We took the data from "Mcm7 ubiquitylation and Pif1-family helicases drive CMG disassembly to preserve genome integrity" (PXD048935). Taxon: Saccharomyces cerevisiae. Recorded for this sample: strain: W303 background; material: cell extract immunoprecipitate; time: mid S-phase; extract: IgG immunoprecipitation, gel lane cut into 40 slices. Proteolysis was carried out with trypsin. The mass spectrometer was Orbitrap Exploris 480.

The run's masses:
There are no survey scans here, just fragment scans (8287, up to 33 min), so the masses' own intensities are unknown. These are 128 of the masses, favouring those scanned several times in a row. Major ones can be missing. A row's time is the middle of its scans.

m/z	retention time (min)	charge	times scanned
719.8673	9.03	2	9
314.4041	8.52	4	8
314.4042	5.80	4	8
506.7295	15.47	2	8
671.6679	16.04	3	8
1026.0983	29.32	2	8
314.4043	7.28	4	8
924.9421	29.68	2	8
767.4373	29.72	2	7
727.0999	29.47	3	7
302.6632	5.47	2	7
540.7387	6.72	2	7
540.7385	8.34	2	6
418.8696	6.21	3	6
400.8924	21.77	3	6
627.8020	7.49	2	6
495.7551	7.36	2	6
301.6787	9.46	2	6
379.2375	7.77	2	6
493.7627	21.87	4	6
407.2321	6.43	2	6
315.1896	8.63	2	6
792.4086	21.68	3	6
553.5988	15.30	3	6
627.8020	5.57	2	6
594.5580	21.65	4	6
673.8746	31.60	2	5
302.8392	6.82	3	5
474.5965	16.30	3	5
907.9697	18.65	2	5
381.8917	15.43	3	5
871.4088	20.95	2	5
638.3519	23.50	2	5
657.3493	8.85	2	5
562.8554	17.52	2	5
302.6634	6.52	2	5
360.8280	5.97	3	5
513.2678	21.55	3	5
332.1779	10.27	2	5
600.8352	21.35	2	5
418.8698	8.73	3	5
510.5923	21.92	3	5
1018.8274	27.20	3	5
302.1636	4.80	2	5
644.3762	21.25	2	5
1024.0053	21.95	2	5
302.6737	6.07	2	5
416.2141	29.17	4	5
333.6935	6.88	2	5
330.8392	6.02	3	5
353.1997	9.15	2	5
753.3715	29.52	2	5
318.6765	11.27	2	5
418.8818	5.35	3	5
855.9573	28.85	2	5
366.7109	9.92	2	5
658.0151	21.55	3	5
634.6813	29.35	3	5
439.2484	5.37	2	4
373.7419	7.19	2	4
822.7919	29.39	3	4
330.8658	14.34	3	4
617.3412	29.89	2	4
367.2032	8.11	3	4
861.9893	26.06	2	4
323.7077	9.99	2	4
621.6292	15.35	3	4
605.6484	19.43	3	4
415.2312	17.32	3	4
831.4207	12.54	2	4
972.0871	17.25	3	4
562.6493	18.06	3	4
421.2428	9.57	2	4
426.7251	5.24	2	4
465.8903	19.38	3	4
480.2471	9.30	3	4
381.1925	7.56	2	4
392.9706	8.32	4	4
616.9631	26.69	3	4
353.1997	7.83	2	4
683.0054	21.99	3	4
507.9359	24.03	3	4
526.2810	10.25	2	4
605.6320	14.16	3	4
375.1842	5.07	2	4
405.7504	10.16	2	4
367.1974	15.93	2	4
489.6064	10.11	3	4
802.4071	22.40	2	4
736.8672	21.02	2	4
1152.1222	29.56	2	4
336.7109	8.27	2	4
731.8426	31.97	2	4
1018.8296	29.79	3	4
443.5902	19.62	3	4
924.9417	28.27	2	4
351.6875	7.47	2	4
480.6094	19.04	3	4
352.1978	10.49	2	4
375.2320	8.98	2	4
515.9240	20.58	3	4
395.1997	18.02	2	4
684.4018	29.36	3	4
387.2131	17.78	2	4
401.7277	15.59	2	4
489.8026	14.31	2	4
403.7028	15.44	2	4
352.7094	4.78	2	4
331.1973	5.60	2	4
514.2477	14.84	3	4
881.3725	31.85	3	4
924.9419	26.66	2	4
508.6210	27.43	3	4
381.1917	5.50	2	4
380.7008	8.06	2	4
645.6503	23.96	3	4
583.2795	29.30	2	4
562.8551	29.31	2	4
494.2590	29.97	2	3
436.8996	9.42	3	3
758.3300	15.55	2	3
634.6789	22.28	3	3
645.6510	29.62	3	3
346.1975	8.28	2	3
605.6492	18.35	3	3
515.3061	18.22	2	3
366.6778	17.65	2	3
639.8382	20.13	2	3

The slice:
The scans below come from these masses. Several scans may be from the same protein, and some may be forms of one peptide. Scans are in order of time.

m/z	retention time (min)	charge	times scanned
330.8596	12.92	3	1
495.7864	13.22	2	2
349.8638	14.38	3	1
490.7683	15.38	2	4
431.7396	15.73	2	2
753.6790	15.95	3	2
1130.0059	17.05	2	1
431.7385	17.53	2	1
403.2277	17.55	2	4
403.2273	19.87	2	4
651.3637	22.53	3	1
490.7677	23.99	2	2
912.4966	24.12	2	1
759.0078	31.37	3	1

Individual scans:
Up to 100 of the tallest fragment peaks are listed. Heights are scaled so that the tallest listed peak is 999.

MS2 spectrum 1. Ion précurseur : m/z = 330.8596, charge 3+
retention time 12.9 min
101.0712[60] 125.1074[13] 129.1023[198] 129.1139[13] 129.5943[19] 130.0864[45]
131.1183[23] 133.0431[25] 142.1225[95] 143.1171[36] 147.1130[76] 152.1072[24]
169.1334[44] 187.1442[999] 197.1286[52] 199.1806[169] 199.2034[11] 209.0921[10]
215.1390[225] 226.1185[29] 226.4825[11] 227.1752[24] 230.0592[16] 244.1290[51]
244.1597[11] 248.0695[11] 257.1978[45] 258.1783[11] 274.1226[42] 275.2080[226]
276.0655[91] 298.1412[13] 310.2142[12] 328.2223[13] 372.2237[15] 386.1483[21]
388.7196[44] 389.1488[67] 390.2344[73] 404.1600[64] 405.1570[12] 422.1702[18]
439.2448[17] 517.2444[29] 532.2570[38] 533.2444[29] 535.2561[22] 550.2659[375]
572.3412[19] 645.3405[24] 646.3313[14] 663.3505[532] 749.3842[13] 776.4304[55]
Rank 1: ITLIC(+57.02)DKK
Reliability: firm
Matched peaks: 187.1442 (a2), 663.3505 (y5), 550.2659 (y4), 275.2080 (y2), 215.1390 (b2), 129.1023 (y1-H2O), 199.1806 (internal LI-CO), 276.0655 (internal C(+57.02)D), 147.1130 (y1), 390.2344 (y3), 389.1488 (internal IC(+57.02)D), 404.1600 (internal C(+57.02)DK), 776.4304 (y6), 197.1286 (b2-H2O), 244.1290 (internal DK), 130.0864 (y1-NH3), 257.1978 (y2-H2O), 388.7196 (y6^2), 274.1226 (internal IC(+57.02)), 532.2570 (y4-H2O), 533.2444 (y4-NH3), 517.2444 (internal IC(+57.02)DK), 133.0431 (immonium C(cam)), 227.1752 (internal LI), 645.3405 (y5-H2O), 129.5943 (y2-NH3^2), 439.2448 (y7^2), 372.2237 (y3-H2O), 328.2223 (b3), 310.2142 (b3-H2O), 258.1783 (y2-NH3), 248.0695 (internal C(+57.02)D-CO)

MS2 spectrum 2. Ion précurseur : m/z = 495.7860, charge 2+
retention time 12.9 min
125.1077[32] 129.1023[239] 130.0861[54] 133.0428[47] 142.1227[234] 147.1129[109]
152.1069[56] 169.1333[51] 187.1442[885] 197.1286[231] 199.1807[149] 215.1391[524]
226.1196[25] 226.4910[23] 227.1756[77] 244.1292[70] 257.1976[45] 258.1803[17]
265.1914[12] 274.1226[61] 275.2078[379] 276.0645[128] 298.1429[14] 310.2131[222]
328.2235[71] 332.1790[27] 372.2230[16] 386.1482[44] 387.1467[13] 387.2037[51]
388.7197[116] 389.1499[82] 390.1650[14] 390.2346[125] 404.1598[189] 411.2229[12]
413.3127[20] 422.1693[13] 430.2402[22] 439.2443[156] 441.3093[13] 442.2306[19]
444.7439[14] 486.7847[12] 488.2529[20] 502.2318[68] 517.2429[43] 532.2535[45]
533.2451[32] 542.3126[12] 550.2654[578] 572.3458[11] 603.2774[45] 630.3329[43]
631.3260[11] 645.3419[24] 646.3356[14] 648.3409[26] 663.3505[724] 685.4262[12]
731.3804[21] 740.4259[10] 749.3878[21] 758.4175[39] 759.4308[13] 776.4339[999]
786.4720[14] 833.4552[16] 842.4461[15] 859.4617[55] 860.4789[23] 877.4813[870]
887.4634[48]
The same neutral mass as scan 1, in a different charge state and at about the same time. Shared peaks include scan 1's y1, y2, y3, y4, y5, y6, y6^2 and y7^2.
Rank 1: ITLIC(+57.02)DKK
Reliability: firm
Matched peaks: 776.4339 (y6), 187.1442 (a2), 877.4813 (y7), 663.3505 (y5), 550.2654 (y4), 215.1391 (b2), 275.2078 (y2), 129.1023 (y1-H2O), 197.1286 (b2-H2O), 310.2131 (b3-H2O), 404.1598 (internal C(+57.02)DK), 439.2443 (y7^2), 199.1807 (internal LI-CO), 276.0645 (internal C(+57.02)D), 390.2346 (y3), 388.7197 (y6^2), 147.1129 (y1), 389.1499 (internal IC(+57.02)D), 227.1756 (internal LI), 328.2235 (b3), 244.1292 (internal DK), 502.2318 (internal LIC(+57.02)D), 274.1226 (internal IC(+57.02)), 130.0861 (y1-NH3), 387.2037 (internal LIC(+57.02)), 133.0428 (immonium C(cam)), 532.2535 (y4-H2O), 257.1976 (y2-H2O), 517.2429 (internal IC(+57.02)DK), 758.4175 (y6-H2O), 332.1790 (y5^2), 645.3419 (y5-H2O), 430.2402 (y7-H2O^2), 413.3127 (a4), 488.2529 (internal TLIC(+57.02)), 258.1803 (y2-NH3), 372.2230 (y3-H2O), 441.3093 (b4), 486.7847 (parent-H2O^2)

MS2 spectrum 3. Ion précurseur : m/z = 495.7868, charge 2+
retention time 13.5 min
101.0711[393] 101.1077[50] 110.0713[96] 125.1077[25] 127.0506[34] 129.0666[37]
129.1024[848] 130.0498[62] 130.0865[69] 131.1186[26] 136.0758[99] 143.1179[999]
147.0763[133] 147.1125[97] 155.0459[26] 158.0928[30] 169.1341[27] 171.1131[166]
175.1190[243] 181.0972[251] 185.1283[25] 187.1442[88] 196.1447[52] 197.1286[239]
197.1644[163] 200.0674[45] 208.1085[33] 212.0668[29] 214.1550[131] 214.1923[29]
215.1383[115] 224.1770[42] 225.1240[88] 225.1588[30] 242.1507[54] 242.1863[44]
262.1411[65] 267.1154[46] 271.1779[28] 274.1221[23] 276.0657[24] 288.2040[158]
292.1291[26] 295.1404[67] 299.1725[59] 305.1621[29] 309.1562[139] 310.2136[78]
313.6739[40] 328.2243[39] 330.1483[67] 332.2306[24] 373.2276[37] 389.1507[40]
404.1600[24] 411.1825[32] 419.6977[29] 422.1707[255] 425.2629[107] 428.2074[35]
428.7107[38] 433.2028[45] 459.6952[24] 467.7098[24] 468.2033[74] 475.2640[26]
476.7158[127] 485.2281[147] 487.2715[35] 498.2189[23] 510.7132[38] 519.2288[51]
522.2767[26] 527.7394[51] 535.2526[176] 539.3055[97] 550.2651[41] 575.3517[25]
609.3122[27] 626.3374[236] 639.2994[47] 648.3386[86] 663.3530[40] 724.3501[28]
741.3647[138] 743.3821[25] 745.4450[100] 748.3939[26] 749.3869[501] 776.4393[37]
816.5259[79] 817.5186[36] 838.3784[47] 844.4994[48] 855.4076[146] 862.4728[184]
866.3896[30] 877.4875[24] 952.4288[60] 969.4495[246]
Rank 1: KITLIC(+57.02)DK
Reliability: firm
Matched peaks: 129.1024 (y1-H2O), 749.3869 (y6), 422.1707 (y3), 862.4728 (y7), 535.2526 (y4), 147.1125 (y1), 648.3386 (y5), 130.0865 (y1-NH3), 262.1411 (y2), 101.1077 (a1), 242.1863 (b2), 224.1770 (b2-H2O), 487.2715 (parent-NH3^2), 225.1588 (b2-NH3), 214.1923 (a2), 404.1600 (y3-H2O)

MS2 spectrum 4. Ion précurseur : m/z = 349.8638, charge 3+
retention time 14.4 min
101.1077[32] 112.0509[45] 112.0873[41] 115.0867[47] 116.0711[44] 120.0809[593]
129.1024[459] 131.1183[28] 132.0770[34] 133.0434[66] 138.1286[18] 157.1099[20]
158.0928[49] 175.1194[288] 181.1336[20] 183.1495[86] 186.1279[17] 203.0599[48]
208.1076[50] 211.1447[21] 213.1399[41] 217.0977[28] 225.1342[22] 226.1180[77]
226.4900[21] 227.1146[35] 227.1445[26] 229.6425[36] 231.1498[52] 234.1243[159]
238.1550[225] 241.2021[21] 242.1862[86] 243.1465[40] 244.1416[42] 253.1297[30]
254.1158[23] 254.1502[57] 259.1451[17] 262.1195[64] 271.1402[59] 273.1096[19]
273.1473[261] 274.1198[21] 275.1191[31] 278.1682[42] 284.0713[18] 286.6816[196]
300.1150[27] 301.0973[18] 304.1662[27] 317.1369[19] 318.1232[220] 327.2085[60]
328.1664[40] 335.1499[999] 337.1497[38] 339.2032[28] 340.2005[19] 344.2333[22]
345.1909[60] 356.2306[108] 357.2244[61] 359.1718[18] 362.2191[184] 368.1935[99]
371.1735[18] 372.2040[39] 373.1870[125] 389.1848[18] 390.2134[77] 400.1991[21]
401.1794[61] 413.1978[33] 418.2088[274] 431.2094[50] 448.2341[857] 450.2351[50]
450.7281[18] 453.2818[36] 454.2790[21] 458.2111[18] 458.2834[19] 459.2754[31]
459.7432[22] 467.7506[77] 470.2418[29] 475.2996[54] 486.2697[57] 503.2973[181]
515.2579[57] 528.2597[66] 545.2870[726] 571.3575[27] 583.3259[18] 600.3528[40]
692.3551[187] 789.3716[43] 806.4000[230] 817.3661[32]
Rank 1: IKNFPLC(+57.02)R
Reliability: firm
Matched peaks: 335.1499 (y2), 448.2341 (y3), 545.2870 (y4), 120.0809 (immonium F), 175.1194 (y1), 273.1473 (y4^2), 806.4000 (y6), 318.1232 (y2-NH3), 692.3551 (y5), 503.2973 (b4), 234.1243 (internal NF-CO), 356.2306 (b3), 183.1495 (internal PL-CO), 242.1862 (b2), 467.7506 (y7^2), 390.2134 (internal KNF), 133.0434 (immonium C(cam)), 528.2597 (y4-NH3), 262.1195 (internal NF), 357.2244 (b6^2), 486.2697 (b4-NH3), 475.2996 (a4), 431.2094 (y3-NH3), 158.0928 (y1-NH3), 789.3716 (y6-NH3), 112.0873 (immonium R-NH3), 243.1465 (b4-H2O^2), 600.3528 (b5), 101.1077 (immonium K), 339.2032 (b3-NH3), 274.1198 (internal LC(+57.02)), 211.1447 (internal PL), 157.1099 (y1-H2O), 317.1369 (y2-H2O), 359.1718 (internal NFP), 583.3259 (b5-NH3), 371.1735 (internal PLC(+57.02))

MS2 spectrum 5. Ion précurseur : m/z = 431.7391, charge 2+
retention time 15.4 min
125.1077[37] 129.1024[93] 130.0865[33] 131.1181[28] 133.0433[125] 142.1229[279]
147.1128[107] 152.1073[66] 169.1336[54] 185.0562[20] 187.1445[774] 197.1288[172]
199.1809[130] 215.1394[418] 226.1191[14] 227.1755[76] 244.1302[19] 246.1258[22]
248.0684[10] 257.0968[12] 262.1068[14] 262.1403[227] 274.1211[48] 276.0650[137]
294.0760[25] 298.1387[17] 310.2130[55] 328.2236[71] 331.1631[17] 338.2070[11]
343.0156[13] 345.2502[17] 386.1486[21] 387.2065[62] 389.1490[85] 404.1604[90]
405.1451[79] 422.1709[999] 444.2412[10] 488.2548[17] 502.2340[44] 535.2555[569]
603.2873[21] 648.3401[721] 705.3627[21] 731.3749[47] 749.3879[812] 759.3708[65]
Compared with scan 1, the neutral mass is about 128.09 Da lighter. Shared peaks include that scan's b2, b3 and y1. Moved by the same mass: that scan's y3 to 262.1403 (y2 here), y4 to 422.1709 (y3 here), y5 to 535.2555 (y4 here), y6 to 648.3401 (y5 here).
Rank 1: ITLIC(+57.02)DK
Reliability: firm
Matched peaks: 422.1709 (y3), 749.3879 (y6), 187.1445 (a2), 648.3401 (y5), 535.2555 (y4), 215.1394 (b2), 262.1403 (y2), 197.1288 (b2-H2O), 276.0650 (internal C(+57.02)D), 199.1809 (internal LI-CO), 133.0433 (immonium C(cam)), 147.1128 (y1), 129.1024 (y1-H2O), 404.1604 (y3-H2O), 389.1490 (internal IC(+57.02)D), 405.1451 (y3-NH3), 227.1755 (internal LI), 328.2236 (b3), 387.2065 (internal LIC(+57.02)), 310.2130 (b3-H2O), 274.1211 (internal IC(+57.02)), 731.3749 (y6-H2O), 502.2340 (internal LIC(+57.02)D), 130.0865 (y1-NH3), 246.1258 (internal IC(+57.02)-CO), 244.1302 (y2-H2O), 488.2548 (internal TLIC(+57.02)), 248.0684 (internal C(+57.02)D-CO)

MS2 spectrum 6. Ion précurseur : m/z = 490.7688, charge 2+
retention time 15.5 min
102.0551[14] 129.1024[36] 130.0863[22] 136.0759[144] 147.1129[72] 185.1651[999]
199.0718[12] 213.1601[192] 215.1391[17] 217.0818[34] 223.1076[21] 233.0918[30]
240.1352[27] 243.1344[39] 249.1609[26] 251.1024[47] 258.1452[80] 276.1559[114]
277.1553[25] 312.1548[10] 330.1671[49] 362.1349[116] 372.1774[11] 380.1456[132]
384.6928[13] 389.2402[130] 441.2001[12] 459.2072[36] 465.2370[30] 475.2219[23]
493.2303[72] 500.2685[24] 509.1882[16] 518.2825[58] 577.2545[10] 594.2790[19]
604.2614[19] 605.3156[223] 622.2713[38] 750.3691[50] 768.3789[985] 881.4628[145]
Rank 1: VIYSELEK
Reliability: firm
Matched peaks: 185.1651 (a2), 768.3789 (y6), 605.3156 (y5), 213.1601 (b2), 881.4628 (y7), 136.0759 (immonium Y), 380.1456 (internal YSE), 389.2402 (y3), 362.1349 (internal YSE-H2O), 276.1559 (y2), 258.1452 (y2-H2O), 493.2303 (internal IYSE), 147.1129 (y1), 518.2825 (y4), 750.3691 (y6-H2O), 330.1671 (internal SEL), 251.1024 (internal YS), 243.1344 (internal EL), 129.1024 (y1-H2O), 459.2072 (internal SELE), 217.0818 (internal SE), 233.0918 (internal YS-H2O), 249.1609 (internal IY-CO), 277.1553 (internal IY), 500.2685 (y4-H2O), 130.0863 (y1-NH3), 223.1076 (internal YS-CO), 215.1391 (internal EL-CO), 102.0551 (immonium E), 384.6928 (y6^2), 199.0718 (internal SE-H2O), 372.1774 (internal ELE), 312.1548 (internal SEL-H2O)

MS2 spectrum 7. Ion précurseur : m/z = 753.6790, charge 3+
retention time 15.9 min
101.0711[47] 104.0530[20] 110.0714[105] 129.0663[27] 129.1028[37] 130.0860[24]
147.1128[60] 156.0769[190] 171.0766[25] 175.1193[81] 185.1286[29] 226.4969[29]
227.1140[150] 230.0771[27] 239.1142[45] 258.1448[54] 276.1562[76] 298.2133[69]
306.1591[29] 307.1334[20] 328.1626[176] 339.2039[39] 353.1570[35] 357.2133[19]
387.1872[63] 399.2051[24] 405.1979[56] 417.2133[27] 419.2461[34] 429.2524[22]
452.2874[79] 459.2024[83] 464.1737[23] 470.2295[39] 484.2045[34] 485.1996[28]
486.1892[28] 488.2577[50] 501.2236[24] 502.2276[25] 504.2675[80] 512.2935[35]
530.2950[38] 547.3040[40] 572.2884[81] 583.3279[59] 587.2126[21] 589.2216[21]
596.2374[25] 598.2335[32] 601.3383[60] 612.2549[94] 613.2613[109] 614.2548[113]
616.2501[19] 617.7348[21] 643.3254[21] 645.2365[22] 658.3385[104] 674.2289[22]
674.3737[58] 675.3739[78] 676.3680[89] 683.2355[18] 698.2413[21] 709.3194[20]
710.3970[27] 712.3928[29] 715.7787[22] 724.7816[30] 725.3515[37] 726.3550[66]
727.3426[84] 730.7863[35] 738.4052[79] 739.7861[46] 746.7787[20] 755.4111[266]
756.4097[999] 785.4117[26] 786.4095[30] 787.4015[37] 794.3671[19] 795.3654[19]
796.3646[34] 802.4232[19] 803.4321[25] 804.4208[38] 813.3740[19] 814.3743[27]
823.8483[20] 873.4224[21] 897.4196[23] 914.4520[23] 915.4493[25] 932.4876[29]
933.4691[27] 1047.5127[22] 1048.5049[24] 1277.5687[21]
Rank 1: HTNMQISTADNDEQGIVEEK
Reliability: firm
Matched peaks: 110.0714 (immonium H), 612.2549 (b5), 504.2675 (y4), 276.1562 (y2), 387.1872 (y3-H2O), 147.1128 (y1), 674.3737 (y6), 405.1979 (y3), 258.1448 (y2-H2O), 101.0711 (immonium Q), 239.1142 (b2), 129.1028 (y1-H2O), 353.1570 (b3), 785.4117 (y7-NH3), 915.4493 (y8-NH3 iso1), 130.0860 (y1-NH3), 914.4520 (y8-NH3), 104.0530 (immonium M), 795.3654 (b7-H2O iso1), 794.3671 (b7-H2O)

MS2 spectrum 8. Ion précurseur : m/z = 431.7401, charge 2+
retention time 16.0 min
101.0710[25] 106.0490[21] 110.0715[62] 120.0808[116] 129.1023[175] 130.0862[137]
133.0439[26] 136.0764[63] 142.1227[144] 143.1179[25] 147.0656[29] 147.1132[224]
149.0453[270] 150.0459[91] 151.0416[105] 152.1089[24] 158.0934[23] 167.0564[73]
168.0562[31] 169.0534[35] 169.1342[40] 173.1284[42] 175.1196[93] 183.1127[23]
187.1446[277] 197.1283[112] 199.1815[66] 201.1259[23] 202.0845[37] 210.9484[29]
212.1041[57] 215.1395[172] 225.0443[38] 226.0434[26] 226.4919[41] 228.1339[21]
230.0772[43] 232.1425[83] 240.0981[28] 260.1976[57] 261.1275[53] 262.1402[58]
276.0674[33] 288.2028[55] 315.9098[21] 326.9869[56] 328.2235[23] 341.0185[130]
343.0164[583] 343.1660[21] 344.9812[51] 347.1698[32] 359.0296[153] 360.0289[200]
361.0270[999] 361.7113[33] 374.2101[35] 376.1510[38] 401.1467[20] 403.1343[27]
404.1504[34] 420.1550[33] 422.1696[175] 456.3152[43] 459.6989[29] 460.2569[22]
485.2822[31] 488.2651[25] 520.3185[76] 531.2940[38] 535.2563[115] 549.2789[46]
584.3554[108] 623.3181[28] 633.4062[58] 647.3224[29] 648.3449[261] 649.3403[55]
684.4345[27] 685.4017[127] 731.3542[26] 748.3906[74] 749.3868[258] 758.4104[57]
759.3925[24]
Same precursor as scan 5. Shared peaks include scan 5's b2, b3, y1, y2, y3, y4, y5 and y6.
Rank 1: ITLIC(+57.02)DK
Reliability: firm
Matched peaks: 187.1446 (a2), 648.3449 (y5), 749.3868 (y6), 147.1132 (y1), 129.1023 (y1-H2O), 422.1696 (y3), 215.1395 (b2), 130.0862 (y1-NH3), 535.2563 (y4), 197.1283 (b2-H2O), 262.1402 (y2), 133.0439 (immonium C(cam)), 328.2235 (b3)

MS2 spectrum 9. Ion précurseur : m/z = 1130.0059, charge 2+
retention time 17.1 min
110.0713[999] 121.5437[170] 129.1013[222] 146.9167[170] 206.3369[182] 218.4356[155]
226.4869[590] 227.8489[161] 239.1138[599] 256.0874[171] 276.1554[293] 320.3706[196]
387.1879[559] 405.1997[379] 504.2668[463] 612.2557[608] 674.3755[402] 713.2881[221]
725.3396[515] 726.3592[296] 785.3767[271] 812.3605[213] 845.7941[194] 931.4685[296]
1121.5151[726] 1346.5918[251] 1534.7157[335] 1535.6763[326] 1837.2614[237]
Same neutral mass as scan 7, in a different charge state. The peaks in common include that scan's b2, b5, y2, y3, y4 and y6.
Rank 1: HTNMQISTADNDEQGIVEEK
Reliability: good
Matched peaks: 110.0713 (immonium H), 1121.5151 (parent-NH3^2), 612.2557 (b5), 239.1138 (b2), 387.1879 (y3-H2O), 725.3396 (b6), 504.2668 (y4), 674.3755 (y6), 405.1997 (y3), 1534.7157 (y14), 931.4685 (y8), 276.1554 (y2), 1346.5918 (y12), 129.1013 (y1-H2O), 812.3605 (b7)

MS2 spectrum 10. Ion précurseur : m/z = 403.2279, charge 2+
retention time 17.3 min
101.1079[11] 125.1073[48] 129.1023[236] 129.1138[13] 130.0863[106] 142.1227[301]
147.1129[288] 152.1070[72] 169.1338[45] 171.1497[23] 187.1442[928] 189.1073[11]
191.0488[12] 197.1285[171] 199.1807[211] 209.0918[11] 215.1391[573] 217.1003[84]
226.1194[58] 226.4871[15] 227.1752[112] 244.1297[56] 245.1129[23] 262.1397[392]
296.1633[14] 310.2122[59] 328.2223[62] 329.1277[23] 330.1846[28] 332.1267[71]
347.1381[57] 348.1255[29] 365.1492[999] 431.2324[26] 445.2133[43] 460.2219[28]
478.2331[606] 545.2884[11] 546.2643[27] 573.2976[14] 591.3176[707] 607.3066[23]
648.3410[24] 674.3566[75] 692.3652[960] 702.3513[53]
Compared with scan 5, this peptide measures about 57.02 Da lighter. The peaks in common include scan 5's b2, b3, y1 and y2. Moved by the same mass: scan 5's y3 to 365.1492, y4 to 478.2331, y5 to 591.3176, y6 to 692.3652.
Rank 1: ITLICDK
Reliability: firm
Matched peaks: 365.1492 (y3), 692.3652 (y6), 187.1442 (a2), 591.3176 (y5), 478.2331 (y4), 215.1391 (b2), 262.1397 (y2), 147.1129 (y1), 129.1023 (y1-H2O), 199.1807 (internal LI-CO), 197.1285 (b2-H2O), 227.1752 (internal LI), 130.0863 (y1-NH3), 217.1003 (internal IC), 674.3566 (y6-H2O), 332.1267 (internal ICD), 328.2223 (b3), 310.2122 (b3-H2O), 347.1381 (y3-H2O), 244.1297 (y2-H2O), 445.2133 (internal LICD), 348.1255 (y3-NH3), 330.1846 (internal LIC), 460.2219 (y4-H2O), 431.2324 (internal TLIC), 245.1129 (y2-NH3), 296.1633 (y5^2), 189.1073 (internal IC-CO), 101.1079 (immonium K)

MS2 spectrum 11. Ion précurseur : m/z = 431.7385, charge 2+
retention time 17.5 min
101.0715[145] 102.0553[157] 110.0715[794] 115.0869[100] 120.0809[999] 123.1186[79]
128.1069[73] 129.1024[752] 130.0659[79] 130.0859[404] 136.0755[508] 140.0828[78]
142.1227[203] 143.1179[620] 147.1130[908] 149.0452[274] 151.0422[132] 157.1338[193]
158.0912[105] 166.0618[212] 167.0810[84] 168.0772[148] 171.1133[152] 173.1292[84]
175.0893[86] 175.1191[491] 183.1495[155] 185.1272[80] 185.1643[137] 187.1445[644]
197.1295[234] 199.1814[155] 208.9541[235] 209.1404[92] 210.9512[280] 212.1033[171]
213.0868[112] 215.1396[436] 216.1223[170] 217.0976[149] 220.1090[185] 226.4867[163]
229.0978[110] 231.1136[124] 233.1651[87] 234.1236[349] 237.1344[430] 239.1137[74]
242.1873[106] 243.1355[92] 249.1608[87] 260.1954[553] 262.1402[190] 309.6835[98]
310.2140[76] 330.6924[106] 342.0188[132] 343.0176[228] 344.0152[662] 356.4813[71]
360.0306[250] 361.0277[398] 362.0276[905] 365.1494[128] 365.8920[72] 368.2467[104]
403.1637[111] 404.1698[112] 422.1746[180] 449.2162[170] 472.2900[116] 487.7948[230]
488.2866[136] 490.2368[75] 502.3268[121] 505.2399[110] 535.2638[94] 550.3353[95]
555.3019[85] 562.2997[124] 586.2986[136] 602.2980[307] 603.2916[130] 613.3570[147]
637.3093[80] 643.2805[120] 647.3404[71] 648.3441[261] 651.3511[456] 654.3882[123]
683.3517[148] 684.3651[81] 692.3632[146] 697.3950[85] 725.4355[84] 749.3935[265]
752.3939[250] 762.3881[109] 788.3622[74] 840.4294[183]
Same precursor as scan 5, but 2 min later. The peaks in common include that scan's b2, y1, y2, y3, y4, y5 and y6.
Rank 1: ITLIC(+57.02)DK
Reliability: good
Matched peaks: 147.1130 (y1), 129.1024 (y1-H2O), 187.1445 (a2), 215.1396 (b2), 130.0859 (y1-NH3), 749.3935 (y6), 648.3441 (y5), 197.1295 (b2-H2O), 262.1402 (y2), 422.1746 (y3), 404.1698 (y3-H2O), 535.2638 (y4), 310.2140 (b3-H2O)

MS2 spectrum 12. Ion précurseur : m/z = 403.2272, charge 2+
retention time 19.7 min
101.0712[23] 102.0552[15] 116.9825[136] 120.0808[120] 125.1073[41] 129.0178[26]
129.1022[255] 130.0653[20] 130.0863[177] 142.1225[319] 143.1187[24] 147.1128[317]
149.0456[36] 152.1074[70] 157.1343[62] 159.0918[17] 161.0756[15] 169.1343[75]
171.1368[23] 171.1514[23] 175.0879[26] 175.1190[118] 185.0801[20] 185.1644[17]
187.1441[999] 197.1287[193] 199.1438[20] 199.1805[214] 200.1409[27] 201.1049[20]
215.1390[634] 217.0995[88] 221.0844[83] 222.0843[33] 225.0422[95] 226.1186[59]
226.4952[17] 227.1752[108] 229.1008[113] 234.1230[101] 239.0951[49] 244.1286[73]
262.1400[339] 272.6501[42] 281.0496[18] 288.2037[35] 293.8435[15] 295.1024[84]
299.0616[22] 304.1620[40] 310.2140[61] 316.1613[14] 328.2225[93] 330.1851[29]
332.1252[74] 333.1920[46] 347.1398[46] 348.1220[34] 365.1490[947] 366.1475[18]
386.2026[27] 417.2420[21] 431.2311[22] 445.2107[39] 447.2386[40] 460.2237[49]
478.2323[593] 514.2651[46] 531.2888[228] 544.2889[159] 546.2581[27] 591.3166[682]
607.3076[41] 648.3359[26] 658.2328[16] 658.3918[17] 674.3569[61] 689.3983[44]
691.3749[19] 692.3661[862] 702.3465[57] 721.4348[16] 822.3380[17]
Same precursor as scan 10, but 2 min later. Recurring here: scan 10's b2, b3, y1, y2, y3, y4, y5 and y6.
Rank 1: ITLICDK
Reliability: firm
Matched peaks: 187.1441 (a2), 365.1490 (y3), 692.3661 (y6), 591.3166 (y5), 215.1390 (b2), 478.2323 (y4), 262.1400 (y2), 147.1128 (y1), 129.1022 (y1-H2O), 199.1805 (internal LI-CO), 197.1287 (b2-H2O), 130.0863 (y1-NH3), 227.1752 (internal LI), 328.2225 (b3), 217.0995 (internal IC), 332.1252 (internal ICD), 244.1286 (y2-H2O), 674.3569 (y6-H2O), 310.2140 (b3-H2O), 460.2237 (y4-H2O), 347.1398 (y3-H2O), 445.2107 (internal LICD), 348.1220 (y3-NH3), 330.1851 (internal LIC), 431.2311 (internal TLIC)

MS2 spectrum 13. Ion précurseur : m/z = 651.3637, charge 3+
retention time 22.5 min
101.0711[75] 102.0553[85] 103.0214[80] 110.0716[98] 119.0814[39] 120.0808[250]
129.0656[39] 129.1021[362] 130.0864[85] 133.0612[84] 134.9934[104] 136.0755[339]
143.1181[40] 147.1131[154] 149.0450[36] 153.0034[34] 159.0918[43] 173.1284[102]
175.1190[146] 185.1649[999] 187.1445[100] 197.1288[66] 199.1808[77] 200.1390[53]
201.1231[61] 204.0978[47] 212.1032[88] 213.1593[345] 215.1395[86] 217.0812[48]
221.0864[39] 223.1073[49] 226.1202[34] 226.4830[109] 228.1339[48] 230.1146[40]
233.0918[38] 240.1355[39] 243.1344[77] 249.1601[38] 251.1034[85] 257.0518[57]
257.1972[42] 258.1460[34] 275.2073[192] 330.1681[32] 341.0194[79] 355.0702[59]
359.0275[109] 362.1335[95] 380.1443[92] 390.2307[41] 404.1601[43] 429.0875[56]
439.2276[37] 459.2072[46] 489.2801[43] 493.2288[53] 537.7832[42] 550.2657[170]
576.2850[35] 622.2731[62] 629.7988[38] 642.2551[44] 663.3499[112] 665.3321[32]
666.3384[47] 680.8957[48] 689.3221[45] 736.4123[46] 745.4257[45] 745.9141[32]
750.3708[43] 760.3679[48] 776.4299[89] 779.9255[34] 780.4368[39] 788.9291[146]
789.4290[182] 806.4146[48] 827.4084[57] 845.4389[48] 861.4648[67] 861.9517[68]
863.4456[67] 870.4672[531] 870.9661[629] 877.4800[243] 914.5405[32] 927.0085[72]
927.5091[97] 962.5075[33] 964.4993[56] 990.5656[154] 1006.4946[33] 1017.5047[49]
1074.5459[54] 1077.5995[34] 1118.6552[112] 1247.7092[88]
Against scan 2, the neutral mass is about 961.51 Da heavier. Shared peaks include scan 2's y1, y2, y3, y4, y5, y6 and y7.
Rank 1: VIYSELEKITLIC(+57.02)DKK
Reliability: firm
Matched peaks: 185.1649 (a2), 870.9661 (y14^2 iso1), 870.4672 (y14^2), 129.1021 (y1-H2O), 213.1593 (b2), 136.0755 (immonium Y), 877.4800 (y7), 275.2073 (y2), 789.4290 (y13^2 iso1), 550.2657 (y4), 147.1131 (y1), 990.5656 (y8), 788.9291 (y13^2), 1118.6552 (y9), 663.3499 (y5), 187.1445 (internal IT-CO), 927.5091 (y15^2 iso1), 362.1335 (internal YSE-H2O), 380.1443 (internal YSE), 776.4299 (y6), 1247.7092 (y10), 215.1395 (internal IT), 130.0864 (y1-NH3), 102.0553 (immonium E), 251.1034 (internal YS), 243.1344 (internal EL), 927.0085 (y15^2), 861.9517 (y14-NH3^2), 861.4648 (y14-H2O^2), 197.1288 (internal IT-H2O), 493.2288 (internal IYSE), 223.1073 (internal YS-CO), 680.8957 (y11^2), 217.0812 (internal SE), 459.2072 (internal SELE), 736.4123 (y12-H2O^2), 745.4257 (y12^2), 404.1601 (internal C(+57.02)DK), 257.1972 (y2-H2O), 390.2307 (y3), 240.1355 (internal EK-H2O), 233.0918 (internal YS-H2O), 258.1460 (internal EK), 779.9255 (y13-H2O^2), 962.5075 (b8), 330.1681 (internal SEL)

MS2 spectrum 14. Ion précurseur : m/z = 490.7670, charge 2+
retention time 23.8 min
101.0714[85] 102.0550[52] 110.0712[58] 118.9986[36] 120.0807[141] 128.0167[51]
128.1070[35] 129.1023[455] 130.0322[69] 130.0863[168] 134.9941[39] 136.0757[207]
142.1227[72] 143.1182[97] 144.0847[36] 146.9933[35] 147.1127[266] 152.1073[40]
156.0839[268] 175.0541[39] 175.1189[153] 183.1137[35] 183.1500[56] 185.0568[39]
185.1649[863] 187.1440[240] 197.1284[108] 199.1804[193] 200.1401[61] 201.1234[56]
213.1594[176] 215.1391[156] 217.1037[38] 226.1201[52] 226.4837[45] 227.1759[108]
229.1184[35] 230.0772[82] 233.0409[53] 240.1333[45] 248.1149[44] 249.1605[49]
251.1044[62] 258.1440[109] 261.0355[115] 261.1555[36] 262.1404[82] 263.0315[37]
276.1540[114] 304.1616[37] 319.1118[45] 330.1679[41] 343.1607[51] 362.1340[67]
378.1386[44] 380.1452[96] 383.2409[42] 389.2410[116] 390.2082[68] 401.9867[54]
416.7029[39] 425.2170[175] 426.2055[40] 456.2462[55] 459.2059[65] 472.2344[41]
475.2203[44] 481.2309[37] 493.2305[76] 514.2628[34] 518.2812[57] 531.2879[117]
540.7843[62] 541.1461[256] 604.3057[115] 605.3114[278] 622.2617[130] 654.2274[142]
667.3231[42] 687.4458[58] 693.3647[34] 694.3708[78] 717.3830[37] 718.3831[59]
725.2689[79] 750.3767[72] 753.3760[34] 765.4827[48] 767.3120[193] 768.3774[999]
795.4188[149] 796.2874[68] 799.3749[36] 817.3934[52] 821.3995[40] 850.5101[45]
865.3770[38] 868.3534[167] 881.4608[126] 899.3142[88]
Same precursor as scan 6, but 8 min later. The peaks in common include scan 6's b2, y1, y2, y3, y4, y5, y6 and y7.
Rank 1: VIYSELEK
Reliability: firm
Matched peaks: 768.3774 (y6), 185.1649 (a2), 129.1023 (y1-H2O), 605.3114 (y5), 147.1127 (y1), 136.0757 (immonium Y), 213.1594 (b2), 130.0863 (y1-NH3), 881.4608 (y7), 389.2410 (y3), 276.1540 (y2), 258.1440 (y2-H2O), 380.1452 (internal YSE), 493.2305 (internal IYSE), 362.1340 (internal YSE-H2O), 459.2059 (internal SELE), 518.2812 (y4), 102.0550 (immonium E), 330.1679 (internal SEL)

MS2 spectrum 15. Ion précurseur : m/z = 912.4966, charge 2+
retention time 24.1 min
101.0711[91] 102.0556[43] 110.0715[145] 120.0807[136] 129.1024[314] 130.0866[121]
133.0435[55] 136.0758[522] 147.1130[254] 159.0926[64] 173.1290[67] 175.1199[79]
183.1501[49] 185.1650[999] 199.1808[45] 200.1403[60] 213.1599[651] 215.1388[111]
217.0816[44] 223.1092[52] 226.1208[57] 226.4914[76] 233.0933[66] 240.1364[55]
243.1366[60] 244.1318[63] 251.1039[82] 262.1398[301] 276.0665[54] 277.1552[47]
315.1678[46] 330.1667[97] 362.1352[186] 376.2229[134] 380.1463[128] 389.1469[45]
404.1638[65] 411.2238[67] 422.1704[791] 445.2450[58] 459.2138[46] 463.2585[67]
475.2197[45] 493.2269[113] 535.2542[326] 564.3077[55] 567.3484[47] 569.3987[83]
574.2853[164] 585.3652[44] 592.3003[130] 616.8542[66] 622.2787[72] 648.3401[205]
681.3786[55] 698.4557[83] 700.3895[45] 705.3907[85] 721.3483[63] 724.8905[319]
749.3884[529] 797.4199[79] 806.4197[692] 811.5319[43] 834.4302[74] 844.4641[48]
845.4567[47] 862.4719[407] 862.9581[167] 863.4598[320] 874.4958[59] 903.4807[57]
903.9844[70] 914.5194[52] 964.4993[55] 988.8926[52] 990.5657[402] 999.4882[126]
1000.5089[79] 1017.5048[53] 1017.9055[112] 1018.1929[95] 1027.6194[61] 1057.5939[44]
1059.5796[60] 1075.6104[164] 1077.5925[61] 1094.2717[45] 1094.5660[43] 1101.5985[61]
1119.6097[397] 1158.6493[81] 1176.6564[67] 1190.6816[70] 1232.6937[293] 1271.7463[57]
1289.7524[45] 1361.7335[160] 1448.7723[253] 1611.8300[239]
Compared with scan 13, this peptide measures about 128.09 Da lighter. Recurring here: scan 13's b2 and y1. Shifted by that mass: scan 13's b8 to 834.4302 (b7 here), y3 to 262.1398 (y2 here), y4 to 422.1704 (y3 here), y5 to 535.2542 (y4 here), y6 to 648.3401 (y5 here).
Rank 1: VIYSELEKITLIC(+57.02)DK
Reliability: firm
Matched peaks: 185.1650 (a2), 422.1704 (y3), 806.4197 (y13^2), 213.1599 (b2), 749.3884 (y6), 136.0758 (immonium Y), 862.4719 (y7), 990.5657 (y8), 1119.6097 (y9), 535.2542 (y4), 863.4598 (y14^2 iso1), 724.8905 (y12^2), 129.1024 (y1-H2O), 262.1398 (y2), 1232.6937 (y10), 147.1130 (y1), 1448.7723 (y12), 1611.8300 (y13), 648.3401 (y5), 362.1352 (internal YSE-H2O), 862.9581 (y14^2), 574.2853 (b5-H2O), 1075.6104 (b9), 1361.7335 (y11), 376.2229 (b3), 592.3003 (b5), 380.1463 (internal YSE), 130.0866 (y1-NH3), 493.2269 (internal IYSE), 215.1388 (internal IT), 330.1667 (internal SEL), 705.3907 (b6), 251.1039 (internal YS), 1158.6493 (b10-H2O), 797.4199 (y13-H2O^2), 834.4302 (b7), 903.9844 (parent-NH3^2), 463.2585 (b4), 1176.6564 (b10), 616.8542 (y10^2), 233.0933 (internal YS-H2O), 404.1638 (y3-H2O), 244.1318 (y2-H2O), 1101.5985 (y9-H2O), 243.1366 (internal EL), 445.2450 (b4-H2O), 903.4807 (parent-H2O^2), 564.3077 (a5), 133.0435 (immonium C(cam)), 681.3786 (y11^2), 276.0665 (internal C(+57.02)D), 223.1092 (internal YS-CO), 844.4641 (y7-H2O), 845.4567 (y7-NH3), 277.1552 (internal IY), 1289.7524 (b11), 389.1469 (internal IC(+57.02)D), 1057.5939 (b9-H2O), 217.0816 (internal SE), 102.0556 (immonium E)

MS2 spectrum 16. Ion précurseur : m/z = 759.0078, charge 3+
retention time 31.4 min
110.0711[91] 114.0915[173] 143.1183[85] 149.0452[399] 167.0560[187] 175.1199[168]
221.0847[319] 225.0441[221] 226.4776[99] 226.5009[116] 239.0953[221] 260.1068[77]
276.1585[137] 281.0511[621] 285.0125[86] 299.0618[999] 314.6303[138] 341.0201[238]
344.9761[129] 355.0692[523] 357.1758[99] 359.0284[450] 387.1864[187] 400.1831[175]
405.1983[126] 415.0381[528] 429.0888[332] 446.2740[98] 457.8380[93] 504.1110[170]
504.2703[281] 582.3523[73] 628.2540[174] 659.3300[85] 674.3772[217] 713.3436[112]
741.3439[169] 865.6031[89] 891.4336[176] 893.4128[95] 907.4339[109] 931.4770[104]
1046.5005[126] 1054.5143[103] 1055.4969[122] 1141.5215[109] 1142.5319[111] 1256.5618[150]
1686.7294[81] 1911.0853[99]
Relative to scan 7, the neutral mass is about 15.99 Da heavier. Recurring here: scan 7's y2, y3, y4 and y6. Shifted by that mass: scan 7's b5 to 628.2540.
Rank 1: HTNM(+15.99)QISTADNDEQGIVEEK
Reliability: good
Matched peaks: 504.2703 (y4), 674.3772 (y6), 387.1864 (y3-H2O), 628.2540 (b5), 741.3439 (b6), 314.6303 (b5^2), 276.1585 (y2), 405.1983 (y3), 1046.5005 (y9), 713.3436 (a6), 1142.5319 (y10-H2O), 931.4770 (y8), 110.0711 (immonium H)

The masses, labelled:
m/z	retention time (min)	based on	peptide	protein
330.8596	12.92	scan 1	ITLIC(+57.02)DKK	DIA2
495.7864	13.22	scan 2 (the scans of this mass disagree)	ITLIC(+57.02)DKK	DIA2
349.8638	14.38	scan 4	IKNFPLC(+57.02)R	DIA2
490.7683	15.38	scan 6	VIYSELEK	DIA2
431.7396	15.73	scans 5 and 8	ITLIC(+57.02)DK	DIA2
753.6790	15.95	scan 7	HTNMQISTADNDEQGIVEEK	DIA2
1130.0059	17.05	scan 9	HTNMQISTADNDEQGIVEEK	DIA2
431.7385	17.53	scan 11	ITLIC(+57.02)DK	DIA2
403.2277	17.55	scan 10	ITLICDK	DIA2
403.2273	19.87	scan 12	ITLICDK	DIA2
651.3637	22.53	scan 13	VIYSELEKITLIC(+57.02)DKK	DIA2
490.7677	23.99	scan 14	VIYSELEK	DIA2
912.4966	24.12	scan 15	VIYSELEKITLIC(+57.02)DK	DIA2
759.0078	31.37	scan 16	HTNM(+15.99)QISTADNDEQGIVEEK	DIA2

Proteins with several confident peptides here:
- Scans 1, 2, 3, 4, 5, 6, 7, 8, 9, 10, 11, 12, 13, 14, 15 and 16: 8 peptides of Protein DIA2 (DIA2, Q08496). These scans cover residues 400-435 and 437-444 of its 732 residues.